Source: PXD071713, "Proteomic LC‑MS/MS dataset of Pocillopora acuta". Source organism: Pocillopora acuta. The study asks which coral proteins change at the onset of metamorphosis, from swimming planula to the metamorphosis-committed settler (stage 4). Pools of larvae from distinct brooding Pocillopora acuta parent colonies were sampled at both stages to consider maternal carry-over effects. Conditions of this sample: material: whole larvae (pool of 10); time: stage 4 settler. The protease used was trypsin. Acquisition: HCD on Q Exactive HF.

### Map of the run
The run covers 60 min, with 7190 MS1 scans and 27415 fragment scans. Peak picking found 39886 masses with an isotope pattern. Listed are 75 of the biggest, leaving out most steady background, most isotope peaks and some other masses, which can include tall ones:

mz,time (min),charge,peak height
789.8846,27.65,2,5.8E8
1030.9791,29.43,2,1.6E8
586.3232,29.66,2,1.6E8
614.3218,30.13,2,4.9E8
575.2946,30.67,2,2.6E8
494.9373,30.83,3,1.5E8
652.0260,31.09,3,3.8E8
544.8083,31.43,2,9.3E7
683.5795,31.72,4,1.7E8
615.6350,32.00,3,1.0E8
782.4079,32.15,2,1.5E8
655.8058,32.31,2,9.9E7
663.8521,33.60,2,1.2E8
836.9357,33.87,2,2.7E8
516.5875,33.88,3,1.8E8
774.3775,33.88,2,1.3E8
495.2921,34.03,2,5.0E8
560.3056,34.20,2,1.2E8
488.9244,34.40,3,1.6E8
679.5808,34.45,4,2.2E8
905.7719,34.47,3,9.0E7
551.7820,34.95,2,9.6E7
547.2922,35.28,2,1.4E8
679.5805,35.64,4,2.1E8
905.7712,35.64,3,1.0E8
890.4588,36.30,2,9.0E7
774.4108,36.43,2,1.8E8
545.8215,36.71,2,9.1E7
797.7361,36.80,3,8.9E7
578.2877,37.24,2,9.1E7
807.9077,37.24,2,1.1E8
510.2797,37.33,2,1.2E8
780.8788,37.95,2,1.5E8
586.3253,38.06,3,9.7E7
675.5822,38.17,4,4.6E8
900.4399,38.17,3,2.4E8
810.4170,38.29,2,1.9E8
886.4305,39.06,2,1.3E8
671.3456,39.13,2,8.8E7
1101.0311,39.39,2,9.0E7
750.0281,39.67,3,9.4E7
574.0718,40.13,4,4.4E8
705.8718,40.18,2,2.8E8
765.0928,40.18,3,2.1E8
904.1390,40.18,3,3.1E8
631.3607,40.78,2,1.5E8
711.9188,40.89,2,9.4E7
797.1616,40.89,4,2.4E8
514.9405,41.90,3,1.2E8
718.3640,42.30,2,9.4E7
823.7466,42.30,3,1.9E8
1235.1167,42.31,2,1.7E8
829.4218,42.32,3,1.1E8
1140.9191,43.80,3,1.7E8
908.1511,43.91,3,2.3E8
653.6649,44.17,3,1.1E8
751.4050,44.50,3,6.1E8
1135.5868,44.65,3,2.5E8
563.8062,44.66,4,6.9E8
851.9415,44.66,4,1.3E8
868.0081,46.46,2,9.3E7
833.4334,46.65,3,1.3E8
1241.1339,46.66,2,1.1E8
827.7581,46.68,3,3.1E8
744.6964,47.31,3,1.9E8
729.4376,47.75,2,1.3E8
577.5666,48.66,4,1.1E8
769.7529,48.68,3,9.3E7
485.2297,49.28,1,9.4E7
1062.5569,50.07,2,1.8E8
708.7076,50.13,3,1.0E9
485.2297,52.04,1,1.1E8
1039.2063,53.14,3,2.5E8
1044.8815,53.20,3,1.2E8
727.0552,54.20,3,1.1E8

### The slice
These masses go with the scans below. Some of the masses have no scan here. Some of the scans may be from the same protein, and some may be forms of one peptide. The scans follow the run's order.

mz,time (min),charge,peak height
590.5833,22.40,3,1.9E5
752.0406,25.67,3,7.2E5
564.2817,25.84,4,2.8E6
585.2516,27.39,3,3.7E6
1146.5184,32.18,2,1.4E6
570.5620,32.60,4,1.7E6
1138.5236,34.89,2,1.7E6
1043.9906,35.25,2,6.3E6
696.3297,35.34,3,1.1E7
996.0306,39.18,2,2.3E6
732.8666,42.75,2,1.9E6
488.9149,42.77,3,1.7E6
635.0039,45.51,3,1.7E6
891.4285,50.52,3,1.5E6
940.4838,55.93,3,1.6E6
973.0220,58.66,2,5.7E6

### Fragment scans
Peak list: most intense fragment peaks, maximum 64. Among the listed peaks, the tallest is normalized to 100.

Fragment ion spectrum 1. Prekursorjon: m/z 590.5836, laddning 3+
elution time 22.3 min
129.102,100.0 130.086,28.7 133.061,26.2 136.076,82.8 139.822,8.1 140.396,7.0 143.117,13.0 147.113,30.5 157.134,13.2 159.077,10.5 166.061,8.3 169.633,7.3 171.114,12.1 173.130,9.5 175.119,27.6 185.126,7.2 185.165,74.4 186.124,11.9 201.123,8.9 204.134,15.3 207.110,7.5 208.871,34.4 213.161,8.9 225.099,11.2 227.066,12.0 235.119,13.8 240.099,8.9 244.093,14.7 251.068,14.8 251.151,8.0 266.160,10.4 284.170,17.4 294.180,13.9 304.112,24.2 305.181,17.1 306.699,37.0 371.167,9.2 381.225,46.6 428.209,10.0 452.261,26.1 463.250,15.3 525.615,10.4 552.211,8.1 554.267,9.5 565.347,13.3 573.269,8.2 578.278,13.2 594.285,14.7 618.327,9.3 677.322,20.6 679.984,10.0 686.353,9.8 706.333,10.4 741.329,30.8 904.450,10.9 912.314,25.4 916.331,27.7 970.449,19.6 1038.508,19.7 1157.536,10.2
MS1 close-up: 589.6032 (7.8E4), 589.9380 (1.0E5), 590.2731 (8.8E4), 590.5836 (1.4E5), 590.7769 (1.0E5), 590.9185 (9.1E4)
Ranked matches:
  FGNHGC(+57.02)EGGLM(+15.99)DNAFK (90%)
Interpreted peaks: 129.102 = y1-H2O | 130.086 = y1-NH3 | 147.113 = y1 | 294.180 = y2 | 371.167 = y6^2+ | 594.285 = y5 | 677.322 = y6-CH4SO | 741.329 = y6 | 904.450 = y9-CH4SO | 916.331 = b9

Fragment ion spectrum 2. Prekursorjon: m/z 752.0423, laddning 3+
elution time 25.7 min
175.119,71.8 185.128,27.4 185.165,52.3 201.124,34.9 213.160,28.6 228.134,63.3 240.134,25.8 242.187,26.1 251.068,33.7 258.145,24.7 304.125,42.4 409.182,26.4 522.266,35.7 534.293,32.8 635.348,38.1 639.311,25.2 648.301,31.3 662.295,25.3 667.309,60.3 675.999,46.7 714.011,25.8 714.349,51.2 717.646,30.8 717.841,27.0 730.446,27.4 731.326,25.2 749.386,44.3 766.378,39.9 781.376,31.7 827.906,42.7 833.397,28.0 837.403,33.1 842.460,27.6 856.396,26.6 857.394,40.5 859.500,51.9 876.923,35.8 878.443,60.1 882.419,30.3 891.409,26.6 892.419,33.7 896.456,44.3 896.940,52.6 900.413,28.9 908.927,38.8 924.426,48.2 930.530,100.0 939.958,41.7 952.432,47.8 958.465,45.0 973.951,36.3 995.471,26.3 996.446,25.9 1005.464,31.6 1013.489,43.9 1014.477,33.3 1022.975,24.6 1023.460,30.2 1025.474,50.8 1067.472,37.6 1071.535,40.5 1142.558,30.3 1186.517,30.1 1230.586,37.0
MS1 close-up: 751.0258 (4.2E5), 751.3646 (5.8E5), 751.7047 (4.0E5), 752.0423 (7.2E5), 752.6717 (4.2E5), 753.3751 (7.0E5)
Ranked matches:
  LNFSHGTHEYHAETIELVR with an M+1 precursor (99%)
Interpreted peaks: 175.119 = y1 | 228.134 = b2 | 534.293 = y9^2+ | 662.295 = b11^2+ | 675.999 = y17^3+ | 714.011 = y18^3+ | 714.349 = y18^3+ 13C | 730.446 = y6 | 827.906 = y14^2+ | 842.460 = y7-NH3 | 859.500 = y7 | 896.456 = y15^2+ | 930.530 = y8 | 939.958 = y16^2+ | 995.471 = a9 | 1005.464 = b9-H2O | 1013.489 = y17^2+ | 1023.460 = b9 | 1186.517 = b10

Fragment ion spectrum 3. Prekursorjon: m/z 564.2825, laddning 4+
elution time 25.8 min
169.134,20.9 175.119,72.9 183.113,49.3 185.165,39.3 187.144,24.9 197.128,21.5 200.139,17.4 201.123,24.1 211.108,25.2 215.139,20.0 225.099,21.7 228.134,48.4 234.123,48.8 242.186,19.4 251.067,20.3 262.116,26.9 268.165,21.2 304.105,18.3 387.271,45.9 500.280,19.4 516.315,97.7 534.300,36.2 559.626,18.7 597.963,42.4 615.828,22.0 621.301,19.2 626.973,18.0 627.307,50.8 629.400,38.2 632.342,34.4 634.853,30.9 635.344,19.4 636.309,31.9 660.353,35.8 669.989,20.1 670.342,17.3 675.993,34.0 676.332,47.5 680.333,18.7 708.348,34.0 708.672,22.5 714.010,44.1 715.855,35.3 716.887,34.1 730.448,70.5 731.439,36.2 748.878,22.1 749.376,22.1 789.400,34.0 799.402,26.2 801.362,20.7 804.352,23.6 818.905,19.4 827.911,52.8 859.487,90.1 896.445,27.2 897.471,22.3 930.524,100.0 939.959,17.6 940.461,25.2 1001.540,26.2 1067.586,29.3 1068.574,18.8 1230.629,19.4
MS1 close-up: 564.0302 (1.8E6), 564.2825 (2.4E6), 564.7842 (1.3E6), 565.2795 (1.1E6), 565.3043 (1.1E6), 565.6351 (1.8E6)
Ranked matches:
  LNFSHGTHEYHAETIELVR with an M+1 precursor (99%)
Interpreted peaks: 175.119 = y1 | 187.144 = int(TI-CO) | 197.128 = int(TI-H2O) | 200.139 = a2 | 211.108 = b2-NH3 | 215.139 = int(TI) | 225.099 = int(SH) | 228.134 = b2 | 234.123 = int(NF-CO) | 262.116 = int(NF) | 387.271 = y3 | 516.315 = y4 | 534.300 = y9^2+ | 597.963 = y15^3+ | 615.828 = y10^2+ | 626.973 = y16^3+ | 627.307 = y16^3+ 13C | 629.400 = y5 | 675.993 = y17^3+ | 676.332 = y17^3+ 13C | 714.010 = y18^3+ | 730.448 = y6 | 748.878 = y12^2+ | 749.376 = y12^2+ 13C | 799.402 = y13^2+ | 804.352 = b14-NH3^2+ | 818.905 = y14-H2O^2+ | 827.911 = y14^2+ | 859.487 = y7 | 896.445 = y15^2+ | 930.524 = y8 | 939.959 = y16^2+ | 940.461 = y16^2+ 13C | 1067.586 = y9

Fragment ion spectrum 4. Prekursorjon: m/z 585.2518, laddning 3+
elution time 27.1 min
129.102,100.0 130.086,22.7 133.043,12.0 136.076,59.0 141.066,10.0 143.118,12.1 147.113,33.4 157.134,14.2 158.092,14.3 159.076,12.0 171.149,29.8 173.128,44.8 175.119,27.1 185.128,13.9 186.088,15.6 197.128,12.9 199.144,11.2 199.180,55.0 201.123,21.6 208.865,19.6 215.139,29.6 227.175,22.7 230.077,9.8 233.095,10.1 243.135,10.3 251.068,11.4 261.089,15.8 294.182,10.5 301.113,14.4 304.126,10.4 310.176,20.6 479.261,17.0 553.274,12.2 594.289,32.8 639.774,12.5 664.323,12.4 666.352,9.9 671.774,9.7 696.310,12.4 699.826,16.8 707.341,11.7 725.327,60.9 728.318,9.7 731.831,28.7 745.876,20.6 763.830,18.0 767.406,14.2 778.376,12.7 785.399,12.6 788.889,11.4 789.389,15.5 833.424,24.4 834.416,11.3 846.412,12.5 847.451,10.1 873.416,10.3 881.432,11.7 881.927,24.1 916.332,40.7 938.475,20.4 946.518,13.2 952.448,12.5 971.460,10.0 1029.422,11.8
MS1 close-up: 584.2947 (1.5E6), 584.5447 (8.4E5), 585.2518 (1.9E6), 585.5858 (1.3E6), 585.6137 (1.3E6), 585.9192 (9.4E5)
Compared with scan 1, the neutral mass is about 16.00 Da lighter. The peaks in common include that scan's b9, y1, y2 and y5. Moved by the same mass: scan 1's y6 to 725.327.
Ranked matches:
  FGNHGC(+57.02)EGGLMDNAFK (90%)
Interpreted peaks: 129.102 = y1-H2O | 130.086 = y1-NH3 | 133.043 = immonium C(cam) | 147.113 = y1 | 294.182 = y2 | 479.261 = y4 | 594.289 = y5 | 725.327 = y6 | 916.332 = b9 | 952.448 = y9 | 1029.422 = b10

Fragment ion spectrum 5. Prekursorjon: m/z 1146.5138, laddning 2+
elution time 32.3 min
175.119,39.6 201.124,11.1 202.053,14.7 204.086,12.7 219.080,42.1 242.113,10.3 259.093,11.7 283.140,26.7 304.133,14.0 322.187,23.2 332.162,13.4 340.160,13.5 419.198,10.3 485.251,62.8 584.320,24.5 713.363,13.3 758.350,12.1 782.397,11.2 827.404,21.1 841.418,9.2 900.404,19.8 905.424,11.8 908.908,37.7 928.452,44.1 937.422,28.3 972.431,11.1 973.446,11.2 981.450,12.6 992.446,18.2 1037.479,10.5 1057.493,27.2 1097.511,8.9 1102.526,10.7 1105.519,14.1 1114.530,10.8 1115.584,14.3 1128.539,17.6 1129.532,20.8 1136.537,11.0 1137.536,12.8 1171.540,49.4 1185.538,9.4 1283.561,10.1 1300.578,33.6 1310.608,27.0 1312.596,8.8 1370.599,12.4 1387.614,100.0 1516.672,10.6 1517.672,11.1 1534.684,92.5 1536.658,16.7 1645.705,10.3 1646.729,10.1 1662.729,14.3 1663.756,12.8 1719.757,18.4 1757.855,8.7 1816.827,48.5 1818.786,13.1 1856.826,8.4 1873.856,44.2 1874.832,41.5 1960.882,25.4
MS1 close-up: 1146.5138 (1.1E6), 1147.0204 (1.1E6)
Ranked matches:
  AM(+15.99)LSGPGQFSENETNEVYFR (99%)
Interpreted peaks: 175.119 = y1 | 201.124 = int(LS) | 219.080 = b2 | 242.113 = int(SGP) | 283.140 = int(PGQ) | 322.187 = y2 | 332.162 = b3 | 340.160 = int(GPGQ) | 419.198 = b4 | 485.251 = y3 | 584.320 = y4 | 713.363 = y5 | 758.350 = b8 | 827.404 = y6 | 841.418 = b9-CH4SO | 900.404 = y15-NH3^2+ | 905.424 = b9 | 908.908 = y15^2+ | 928.452 = y7 | 937.422 = y16^2+ | 972.431 = y17-NH3^2+ | 992.446 = b10 | 1037.479 = y18^2+ | 1057.493 = y8 | 1171.540 = y9 | 1283.561 = y10-NH3 | 1300.578 = y10 | 1370.599 = y11-NH3 | 1387.614 = y11 | 1516.672 = y12-H2O | 1517.672 = y12-NH3 | 1534.684 = y12 | 1645.705 = y13-NH3 | 1662.729 = y13 | 1719.757 = y14 | 1816.827 = y15 | 1856.826 = y16-NH3 | 1873.856 = y16 | 1960.882 = y17

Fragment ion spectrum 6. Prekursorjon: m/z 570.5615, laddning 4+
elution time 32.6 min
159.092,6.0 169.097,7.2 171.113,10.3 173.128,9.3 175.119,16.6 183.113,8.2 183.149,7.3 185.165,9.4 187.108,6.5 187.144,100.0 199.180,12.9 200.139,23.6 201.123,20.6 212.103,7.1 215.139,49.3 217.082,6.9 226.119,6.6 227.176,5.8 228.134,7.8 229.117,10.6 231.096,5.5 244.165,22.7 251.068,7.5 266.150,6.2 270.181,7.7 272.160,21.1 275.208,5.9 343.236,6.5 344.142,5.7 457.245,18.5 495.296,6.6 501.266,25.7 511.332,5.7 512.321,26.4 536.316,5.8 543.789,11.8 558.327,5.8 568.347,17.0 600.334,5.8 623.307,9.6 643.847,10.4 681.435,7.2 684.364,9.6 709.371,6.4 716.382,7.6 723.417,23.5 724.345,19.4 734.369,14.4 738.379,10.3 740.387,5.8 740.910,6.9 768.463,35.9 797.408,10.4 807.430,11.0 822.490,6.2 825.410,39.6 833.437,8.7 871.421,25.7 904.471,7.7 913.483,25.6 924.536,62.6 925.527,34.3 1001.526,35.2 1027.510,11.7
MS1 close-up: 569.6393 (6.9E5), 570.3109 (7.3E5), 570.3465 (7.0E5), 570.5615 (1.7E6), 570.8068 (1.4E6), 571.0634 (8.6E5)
Ranked matches:
  KGVNLPNVEVDLPAVSEQDKK (90%)
Interpreted peaks: 169.097 = b2-NH3 | 187.108 = y3-NH3^2+ | 275.208 = y2 | 495.296 = b5-NH3 | 501.266 = y9^2+ | 512.321 = b5 | 723.417 = b7 | 734.369 = y6 | 822.490 = b8 | 833.437 = y7 | 904.471 = y8 | 1001.526 = y9
Probable second peptide in the scan: LGVFTSLM(+15.99)EK/2 at m/z 570.80, with 171.113 = b2 | 270.181 = b3 | 623.307 = y5 | 871.421 = y7 | 1027.510 = y9

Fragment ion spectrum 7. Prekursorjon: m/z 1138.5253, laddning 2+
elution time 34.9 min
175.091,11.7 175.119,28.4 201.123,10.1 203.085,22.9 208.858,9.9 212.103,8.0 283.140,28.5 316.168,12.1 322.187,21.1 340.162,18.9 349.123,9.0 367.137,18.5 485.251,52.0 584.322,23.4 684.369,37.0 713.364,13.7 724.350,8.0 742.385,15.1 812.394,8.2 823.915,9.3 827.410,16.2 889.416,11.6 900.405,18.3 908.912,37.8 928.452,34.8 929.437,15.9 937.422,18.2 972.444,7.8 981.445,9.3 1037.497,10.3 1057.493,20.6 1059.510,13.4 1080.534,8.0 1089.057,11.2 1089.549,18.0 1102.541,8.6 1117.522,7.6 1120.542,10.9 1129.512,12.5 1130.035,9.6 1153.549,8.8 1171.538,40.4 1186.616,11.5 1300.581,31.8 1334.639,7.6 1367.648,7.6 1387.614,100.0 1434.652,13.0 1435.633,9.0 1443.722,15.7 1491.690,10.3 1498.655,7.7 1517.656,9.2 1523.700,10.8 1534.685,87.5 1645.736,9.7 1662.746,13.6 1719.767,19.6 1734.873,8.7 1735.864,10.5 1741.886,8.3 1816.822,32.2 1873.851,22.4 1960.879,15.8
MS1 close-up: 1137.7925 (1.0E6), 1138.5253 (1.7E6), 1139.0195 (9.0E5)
Relative to scan 5, this peptide measures about 15.98 Da lighter. Recurring here: that scan's y13, y14, y15, y15^2+, y16, y16^2+, y17 and y18^2+.
Ranked matches:
  AMLSGPGQFSENETNEVYFR (90%)
Interpreted peaks: 175.091 = a2 | 175.119 = y1 | 201.123 = int(LS) | 203.085 = b2 | 212.103 = int(GPG) | 283.140 = int(PGQ) | 316.168 = b3 | 322.187 = y2 | 340.162 = int(GPGQ) | 485.251 = y3 | 584.322 = y4 | 713.364 = y5 | 724.350 = b8-H2O | 827.410 = y6 | 889.416 = b9 | 900.405 = y15-NH3^2+ | 908.912 = y15^2+ | 928.452 = y7 | 937.422 = y16^2+ | 1037.497 = y18^2+ | 1057.493 = y8 | 1129.512 = precursor-H2O^2+ | 1171.538 = y9 | 1300.581 = y10 | 1387.614 = y11 | 1517.656 = y12-NH3 | 1534.685 = y12 | 1645.736 = y13-NH3 | 1662.746 = y13 | 1719.767 = y14 | 1816.822 = y15 | 1873.851 = y16 | 1960.879 = y17

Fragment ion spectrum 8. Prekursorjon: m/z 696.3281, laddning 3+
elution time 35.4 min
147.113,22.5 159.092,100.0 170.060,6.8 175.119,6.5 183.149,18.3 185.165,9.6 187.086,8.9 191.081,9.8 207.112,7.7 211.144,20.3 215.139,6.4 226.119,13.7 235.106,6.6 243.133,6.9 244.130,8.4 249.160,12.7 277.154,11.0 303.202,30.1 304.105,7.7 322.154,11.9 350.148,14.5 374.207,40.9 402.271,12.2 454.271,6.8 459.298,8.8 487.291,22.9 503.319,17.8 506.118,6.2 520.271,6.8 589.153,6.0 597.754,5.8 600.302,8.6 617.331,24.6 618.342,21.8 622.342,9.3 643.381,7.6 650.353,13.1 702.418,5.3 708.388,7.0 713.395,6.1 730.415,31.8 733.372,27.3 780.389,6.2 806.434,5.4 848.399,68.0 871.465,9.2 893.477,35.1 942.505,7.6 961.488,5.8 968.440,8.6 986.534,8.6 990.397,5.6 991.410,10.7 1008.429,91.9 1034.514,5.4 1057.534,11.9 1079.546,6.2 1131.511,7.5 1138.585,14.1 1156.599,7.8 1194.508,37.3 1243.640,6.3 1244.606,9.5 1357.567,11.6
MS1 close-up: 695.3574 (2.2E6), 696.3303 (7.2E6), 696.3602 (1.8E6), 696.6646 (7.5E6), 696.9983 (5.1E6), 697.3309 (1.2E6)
Ranked matches:
  DKPIYIYWC(+57.02)DDDTVGVK (99%)
Interpreted peaks: 147.113 = y1 | 159.092 = immonium W | 183.149 = int(PI-CO) | 211.144 = int(PI) | 226.119 = b2-H2O | 244.130 = b2 | 249.160 = int(IY-CO) | 277.154 = int(IY) | 303.202 = y3 | 322.154 = int(YW-CO) | 350.148 = int(YW) | 374.207 = int(PIY) | 402.271 = y4 | 487.291 = int(PIYI) | 503.319 = y5 | 506.118 = int(C(+57.02)DDD) | 597.754 = y10^2+ | 600.302 = b5-NH3 | 617.331 = b5 | 618.342 = y6 | 650.353 = int(PIYIY) | 702.418 = a6 | 730.415 = b6 | 733.372 = y7 | 848.399 = y8 | 893.477 = b7 | 991.410 = y9-NH3 | 1008.429 = y9 | 1079.546 = b8 | 1194.508 = y10 | 1357.567 = y11

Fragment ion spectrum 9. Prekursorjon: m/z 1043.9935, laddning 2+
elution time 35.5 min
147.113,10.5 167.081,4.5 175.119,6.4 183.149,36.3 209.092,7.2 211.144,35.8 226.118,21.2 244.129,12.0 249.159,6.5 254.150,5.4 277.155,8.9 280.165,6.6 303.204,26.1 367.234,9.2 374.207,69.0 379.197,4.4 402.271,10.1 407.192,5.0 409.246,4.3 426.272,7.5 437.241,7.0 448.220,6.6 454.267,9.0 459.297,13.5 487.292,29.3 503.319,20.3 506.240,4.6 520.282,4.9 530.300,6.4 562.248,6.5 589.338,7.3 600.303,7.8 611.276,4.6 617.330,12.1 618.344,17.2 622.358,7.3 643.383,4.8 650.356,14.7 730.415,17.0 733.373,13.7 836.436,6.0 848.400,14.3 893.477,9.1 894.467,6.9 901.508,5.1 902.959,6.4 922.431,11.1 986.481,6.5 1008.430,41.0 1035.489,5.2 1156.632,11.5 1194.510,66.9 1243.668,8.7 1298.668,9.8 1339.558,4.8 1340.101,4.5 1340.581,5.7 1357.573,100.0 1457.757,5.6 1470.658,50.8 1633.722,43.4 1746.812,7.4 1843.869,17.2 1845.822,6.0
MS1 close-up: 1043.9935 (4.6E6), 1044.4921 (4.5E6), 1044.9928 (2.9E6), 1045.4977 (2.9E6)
Same neutral mass as scan 8, at another charge and at about the same time. Shared peaks include scan 8's y4, y5, y6, y7, y8, y9, y10 and y11.
Ranked matches:
  DKPIYIYWC(+57.02)DDDTVGVK (99%)
Interpreted peaks: 147.113 = y1 | 183.149 = int(PI-CO) | 211.144 = int(PI) | 226.118 = b2-H2O | 244.129 = b2 | 249.159 = int(IY-CO) | 277.155 = int(IY) | 303.204 = y3 | 374.207 = int(PIY) | 402.271 = y4 | 426.272 = a4 | 437.241 = b4-NH3 | 454.267 = b4 | 487.292 = int(PIYI) | 503.319 = y5 | 589.338 = a5 | 600.303 = b5-NH3 | 617.330 = b5 | 618.344 = y6 | 650.356 = int(PIYIY) | 730.415 = b6 | 733.373 = y7 | 836.436 = int(PIYIYW) | 848.400 = y8 | 893.477 = b7 | 922.431 = y15^2+ | 986.481 = y16^2+ | 1008.430 = y9 | 1035.489 = precursor-NH3^2+ | 1194.510 = y10 | 1339.558 = y11-H2O | 1357.573 = y11 | 1470.658 = y12 | 1633.722 = y13 | 1746.812 = y14 | 1843.869 = y15

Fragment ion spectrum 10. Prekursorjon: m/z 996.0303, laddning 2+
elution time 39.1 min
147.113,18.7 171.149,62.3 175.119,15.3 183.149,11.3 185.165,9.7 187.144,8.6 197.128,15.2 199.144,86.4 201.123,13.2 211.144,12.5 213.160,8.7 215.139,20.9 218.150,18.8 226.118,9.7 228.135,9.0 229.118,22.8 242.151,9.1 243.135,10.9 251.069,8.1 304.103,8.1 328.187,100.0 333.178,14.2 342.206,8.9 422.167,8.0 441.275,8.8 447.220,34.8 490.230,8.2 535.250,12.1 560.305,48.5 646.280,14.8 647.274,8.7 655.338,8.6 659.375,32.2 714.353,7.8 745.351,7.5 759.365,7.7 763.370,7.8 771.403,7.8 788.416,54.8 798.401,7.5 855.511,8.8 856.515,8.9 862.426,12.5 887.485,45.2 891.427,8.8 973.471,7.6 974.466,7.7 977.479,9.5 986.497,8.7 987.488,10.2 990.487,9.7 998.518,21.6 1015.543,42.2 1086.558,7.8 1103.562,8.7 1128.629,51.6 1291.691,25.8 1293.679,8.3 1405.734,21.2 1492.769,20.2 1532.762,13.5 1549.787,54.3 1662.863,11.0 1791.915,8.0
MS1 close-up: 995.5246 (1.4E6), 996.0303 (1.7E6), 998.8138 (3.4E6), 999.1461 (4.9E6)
Ranked matches:
  VVEIGSNYLQVEVLNDAK with an M+1 precursor (99%)
Interpreted peaks: 147.113 = y1 | 171.149 = a2 | 185.165 = int(VL-CO) | 199.144 = b2 | 201.123 = y2-NH3 | 213.160 = int(VL) | 215.139 = int(EI-CO) | 218.150 = y2 | 228.135 = int(QV) | 229.118 = int(VE) | 242.151 = int(LQ) | 243.135 = int(EI) | 328.187 = b3 | 333.178 = y3 | 342.206 = int(VEI) | 422.167 = int(GSNY) | 441.275 = b4 | 447.220 = y4 | 560.305 = y5 | 659.375 = y6 | 788.416 = y7 | 862.426 = b8 | 887.485 = y8 | 998.518 = y9-NH3 | 1015.543 = y9 | 1128.629 = y10 | 1291.691 = y11 | 1405.734 = y12 | 1492.769 = y13 | 1532.762 = y14-NH3 | 1549.787 = y14 | 1662.863 = y15 | 1791.915 = y16

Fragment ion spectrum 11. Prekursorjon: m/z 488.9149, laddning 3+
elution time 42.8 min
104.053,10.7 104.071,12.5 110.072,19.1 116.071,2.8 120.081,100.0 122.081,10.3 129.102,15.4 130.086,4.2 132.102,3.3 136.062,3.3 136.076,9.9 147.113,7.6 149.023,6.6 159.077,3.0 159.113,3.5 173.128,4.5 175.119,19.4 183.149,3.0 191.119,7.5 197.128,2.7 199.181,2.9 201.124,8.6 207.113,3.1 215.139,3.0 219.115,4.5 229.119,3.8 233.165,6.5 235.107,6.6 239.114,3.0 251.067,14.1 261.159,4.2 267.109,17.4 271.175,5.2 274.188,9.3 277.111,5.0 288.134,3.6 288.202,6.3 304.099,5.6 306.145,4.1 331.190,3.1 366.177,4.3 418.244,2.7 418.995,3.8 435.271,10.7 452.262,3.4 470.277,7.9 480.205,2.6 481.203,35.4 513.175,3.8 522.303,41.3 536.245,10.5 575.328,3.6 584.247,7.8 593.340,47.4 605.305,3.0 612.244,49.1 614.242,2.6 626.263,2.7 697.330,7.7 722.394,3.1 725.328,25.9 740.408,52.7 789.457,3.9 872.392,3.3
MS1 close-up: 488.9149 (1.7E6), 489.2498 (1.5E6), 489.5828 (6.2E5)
Ranked matches:
  HEVDMIFASFIR (99%)
Interpreted peaks: 104.053 = immonium M | 110.072 = immonium H | 120.081 = immonium F | 159.077 = int(AS) | 175.119 = y1 | 201.124 = int(EV-CO) | 207.113 = int(SF-CO) | 229.119 = int(EV) | 233.165 = int(IF-CO) | 235.107 = int(SF) | 239.114 = a2 | 261.159 = int(IF) | 267.109 = b2 | 271.175 = y2-NH3 | 288.134 = int(FAS-H2O) | 288.202 = y2 | 306.145 = int(FAS) | 366.177 = b3 | 418.244 = y3-NH3 | 435.271 = y3 | 481.203 = b4 | 522.303 = y4 | 575.328 = y5-H2O | 584.247 = a5 | 593.340 = y5 | 612.244 = b5 | 697.330 = a6 | 722.394 = y6-H2O | 725.328 = b6 | 740.408 = y6 | 872.392 = b7

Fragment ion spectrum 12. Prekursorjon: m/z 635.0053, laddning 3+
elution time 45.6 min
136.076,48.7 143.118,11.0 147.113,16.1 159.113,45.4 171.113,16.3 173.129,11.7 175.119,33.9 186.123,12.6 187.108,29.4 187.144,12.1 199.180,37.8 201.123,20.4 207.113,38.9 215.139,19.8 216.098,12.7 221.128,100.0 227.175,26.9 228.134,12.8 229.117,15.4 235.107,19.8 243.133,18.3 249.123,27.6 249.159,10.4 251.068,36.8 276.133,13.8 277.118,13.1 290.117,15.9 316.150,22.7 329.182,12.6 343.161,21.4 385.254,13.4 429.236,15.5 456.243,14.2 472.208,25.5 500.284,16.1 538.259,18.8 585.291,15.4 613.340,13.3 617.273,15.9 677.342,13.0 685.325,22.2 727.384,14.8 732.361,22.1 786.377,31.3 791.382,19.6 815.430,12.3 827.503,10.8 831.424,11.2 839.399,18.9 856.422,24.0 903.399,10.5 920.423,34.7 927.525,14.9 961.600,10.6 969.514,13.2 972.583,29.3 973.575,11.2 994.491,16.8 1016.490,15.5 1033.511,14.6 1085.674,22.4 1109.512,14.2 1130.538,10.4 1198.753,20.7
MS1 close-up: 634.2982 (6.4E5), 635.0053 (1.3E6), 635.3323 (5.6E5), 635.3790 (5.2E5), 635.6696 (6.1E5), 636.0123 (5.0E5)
Ranked matches:
  SVEIISQLIENGM(+15.99)NIAR (99%)
Interpreted peaks: 159.113 = a2 | 175.119 = y1 | 187.108 = b2 | 316.150 = b3 | 429.236 = b4 | 613.340 = y6-CH4SO | 677.342 = y6 | 727.384 = y7-CH4SO | 791.382 = y7 | 856.422 = y8-CH4SO | 903.399 = y8-NH3 | 920.423 = y8 | 969.514 = y9-CH4SO | 1016.490 = y9-NH3 | 1033.511 = y9

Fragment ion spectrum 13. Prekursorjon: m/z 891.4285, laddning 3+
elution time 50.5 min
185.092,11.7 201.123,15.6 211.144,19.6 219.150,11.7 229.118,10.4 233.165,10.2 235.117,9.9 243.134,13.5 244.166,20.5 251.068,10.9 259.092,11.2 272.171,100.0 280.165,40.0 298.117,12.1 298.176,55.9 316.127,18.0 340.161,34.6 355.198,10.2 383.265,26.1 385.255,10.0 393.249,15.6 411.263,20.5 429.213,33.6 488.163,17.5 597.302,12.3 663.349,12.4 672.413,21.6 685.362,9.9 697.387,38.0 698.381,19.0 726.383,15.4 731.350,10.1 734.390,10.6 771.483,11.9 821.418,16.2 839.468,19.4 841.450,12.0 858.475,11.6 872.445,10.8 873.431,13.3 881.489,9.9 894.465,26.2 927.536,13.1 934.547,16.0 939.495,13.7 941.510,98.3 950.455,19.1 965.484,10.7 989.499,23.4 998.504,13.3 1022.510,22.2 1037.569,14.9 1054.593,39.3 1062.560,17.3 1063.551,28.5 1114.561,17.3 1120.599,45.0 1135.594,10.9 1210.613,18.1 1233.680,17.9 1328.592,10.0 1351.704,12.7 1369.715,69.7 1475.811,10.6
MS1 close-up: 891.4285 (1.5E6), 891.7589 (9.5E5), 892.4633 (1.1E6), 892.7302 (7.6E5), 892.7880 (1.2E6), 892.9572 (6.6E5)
Ranked matches: unidentified
Part of the spectrum fits: DADDAIADLNGKELLGEYVALELAR/3 at m/z 892.12, with 488.163 = b5 | 1120.599 = y10 | 1233.680 = y11 | 1328.592 = b13 | 1475.811 = y13

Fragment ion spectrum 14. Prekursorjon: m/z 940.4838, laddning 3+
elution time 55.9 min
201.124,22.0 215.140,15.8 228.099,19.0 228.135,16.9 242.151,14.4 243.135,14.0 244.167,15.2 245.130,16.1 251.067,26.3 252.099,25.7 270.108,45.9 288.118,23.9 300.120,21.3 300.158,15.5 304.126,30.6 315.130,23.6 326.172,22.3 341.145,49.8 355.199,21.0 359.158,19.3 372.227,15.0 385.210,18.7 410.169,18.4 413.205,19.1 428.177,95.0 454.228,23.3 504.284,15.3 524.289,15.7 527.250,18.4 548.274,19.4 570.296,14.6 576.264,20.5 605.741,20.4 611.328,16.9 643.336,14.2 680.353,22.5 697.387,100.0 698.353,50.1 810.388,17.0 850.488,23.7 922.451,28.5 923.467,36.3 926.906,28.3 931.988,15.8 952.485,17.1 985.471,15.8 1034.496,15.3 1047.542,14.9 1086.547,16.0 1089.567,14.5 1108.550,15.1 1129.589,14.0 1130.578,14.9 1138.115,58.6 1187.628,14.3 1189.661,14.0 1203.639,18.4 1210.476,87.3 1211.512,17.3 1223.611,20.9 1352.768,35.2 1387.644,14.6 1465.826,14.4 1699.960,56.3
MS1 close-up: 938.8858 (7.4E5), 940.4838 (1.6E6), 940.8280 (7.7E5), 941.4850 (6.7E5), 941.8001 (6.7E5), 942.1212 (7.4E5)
Ranked matches:
  (+42.01)-ASSASVPSDIYPHIYSFLLQNNLLK (90%)
Interpreted peaks: 244.167 = y4^2+ | 270.108 = b3-H2O | 288.118 = b3 | 300.120 = int(PSD) | 341.145 = b4-H2O | 355.199 = int(ASVP) | 359.158 = b4 | 413.205 = int(PSDI) | 428.177 = b5-H2O | 527.250 = b6-H2O | 850.488 = y14^2+ | 1089.567 = y18^2+ | 1129.589 = y19-NH3^2+ | 1138.115 = y19^2+ | 1187.628 = y20^2+ | 1352.768 = y11 | 1465.826 = y12 | 1699.960 = y14

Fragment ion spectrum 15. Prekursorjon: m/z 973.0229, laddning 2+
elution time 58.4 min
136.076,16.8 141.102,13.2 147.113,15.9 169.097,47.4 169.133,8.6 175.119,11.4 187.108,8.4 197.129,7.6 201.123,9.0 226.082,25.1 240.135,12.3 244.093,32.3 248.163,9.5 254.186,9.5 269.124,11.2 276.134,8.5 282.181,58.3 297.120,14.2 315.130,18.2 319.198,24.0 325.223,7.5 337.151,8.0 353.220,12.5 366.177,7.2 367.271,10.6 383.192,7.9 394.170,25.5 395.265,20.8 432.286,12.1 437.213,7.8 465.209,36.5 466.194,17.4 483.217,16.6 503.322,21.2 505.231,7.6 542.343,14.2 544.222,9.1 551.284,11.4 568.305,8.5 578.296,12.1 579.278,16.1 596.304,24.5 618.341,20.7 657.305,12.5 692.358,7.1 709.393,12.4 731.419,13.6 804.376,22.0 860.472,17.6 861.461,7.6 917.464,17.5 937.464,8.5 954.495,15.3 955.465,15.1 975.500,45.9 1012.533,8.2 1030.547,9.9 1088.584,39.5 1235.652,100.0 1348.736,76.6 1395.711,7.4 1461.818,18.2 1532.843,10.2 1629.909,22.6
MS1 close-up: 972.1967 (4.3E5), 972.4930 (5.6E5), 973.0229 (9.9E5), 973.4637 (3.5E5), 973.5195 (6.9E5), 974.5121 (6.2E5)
Ranked matches: unidentified
Part of the spectrum fits: ENAPAIIFIDEIDAIATK/2 at m/z 972.52, with 147.113 = y1 | 244.093 = b2 | 315.130 = b3 | 319.198 = y3 | 483.217 = b5 | 503.322 = y5 | 596.304 = b6 | 618.341 = y6 | 860.472 = y8 | 975.500 = y9 | 1088.584 = y10 | 1235.652 = y11 | 1348.736 = y12 | 1461.818 = y13 | 1629.909 = y15

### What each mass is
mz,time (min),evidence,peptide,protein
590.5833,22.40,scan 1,FGNHGC(+57.02)EGGLM(+15.99)DNAFK,Cathepsin L (A0AAU9X2X2)
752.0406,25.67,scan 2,LNFSHGTHEYHAETIELVR with an M+1 precursor,Pyruvate kinase (A0A3M6TBW5)
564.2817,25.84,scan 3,LNFSHGTHEYHAETIELVR with an M+1 precursor,Pyruvate kinase (A0A3M6TBW5)
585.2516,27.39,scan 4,FGNHGC(+57.02)EGGLMDNAFK,Cathepsin L (A0AAU9X2X2)
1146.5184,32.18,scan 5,AM(+15.99)LSGPGQFSENETNEVYFR,Elongin-C (A0A3M6TTH7)
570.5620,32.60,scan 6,KGVNLPNVEVDLPAVSEQDKK,Pyruvate kinase (A0A3M6TBW5)
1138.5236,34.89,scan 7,AMLSGPGQFSENETNEVYFR,Elongin-C (A0A3M6TTH7)
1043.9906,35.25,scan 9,DKPIYIYWC(+57.02)DDDTVGVK,Adenylyltransferase and sulfurtransferase MOCS3 homolog (A0A3M6UN16)
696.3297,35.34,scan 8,DKPIYIYWC(+57.02)DDDTVGVK,Adenylyltransferase and sulfurtransferase MOCS3 homolog (A0A3M6UN16)
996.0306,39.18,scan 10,VVEIGSNYLQVEVLNDAK with an M+1 precursor,Pyruvate kinase (A0A3M6TBW5)
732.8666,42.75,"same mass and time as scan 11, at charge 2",HEVDMIFASFIR,Pyruvate kinase (A0A3M6TBW5)
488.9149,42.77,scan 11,HEVDMIFASFIR,Pyruvate kinase (A0A3M6TBW5)
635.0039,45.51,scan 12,SVEIISQLIENGM(+15.99)NIAR,Pyruvate kinase (A0A3M6TBW5)
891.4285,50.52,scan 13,unknown,-
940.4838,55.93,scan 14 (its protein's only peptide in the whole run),(+42.01)-ASSASVPSDIYPHIYSFLLQNNLLK,Srp40 C-terminal domain-containing protein (A0A3M6URP4) (rests on one peptide)
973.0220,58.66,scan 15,unknown,-

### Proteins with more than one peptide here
- Scans 2, 3, 6, 10, 11 and 12: 5 peptides of Pyruvate kinase (pdam_00016763, A0A3M6TBW5, Pocillopora damicornis). These scans cover residues 60-95, 183-200, 205-225 and 233-244 of its 553 residues.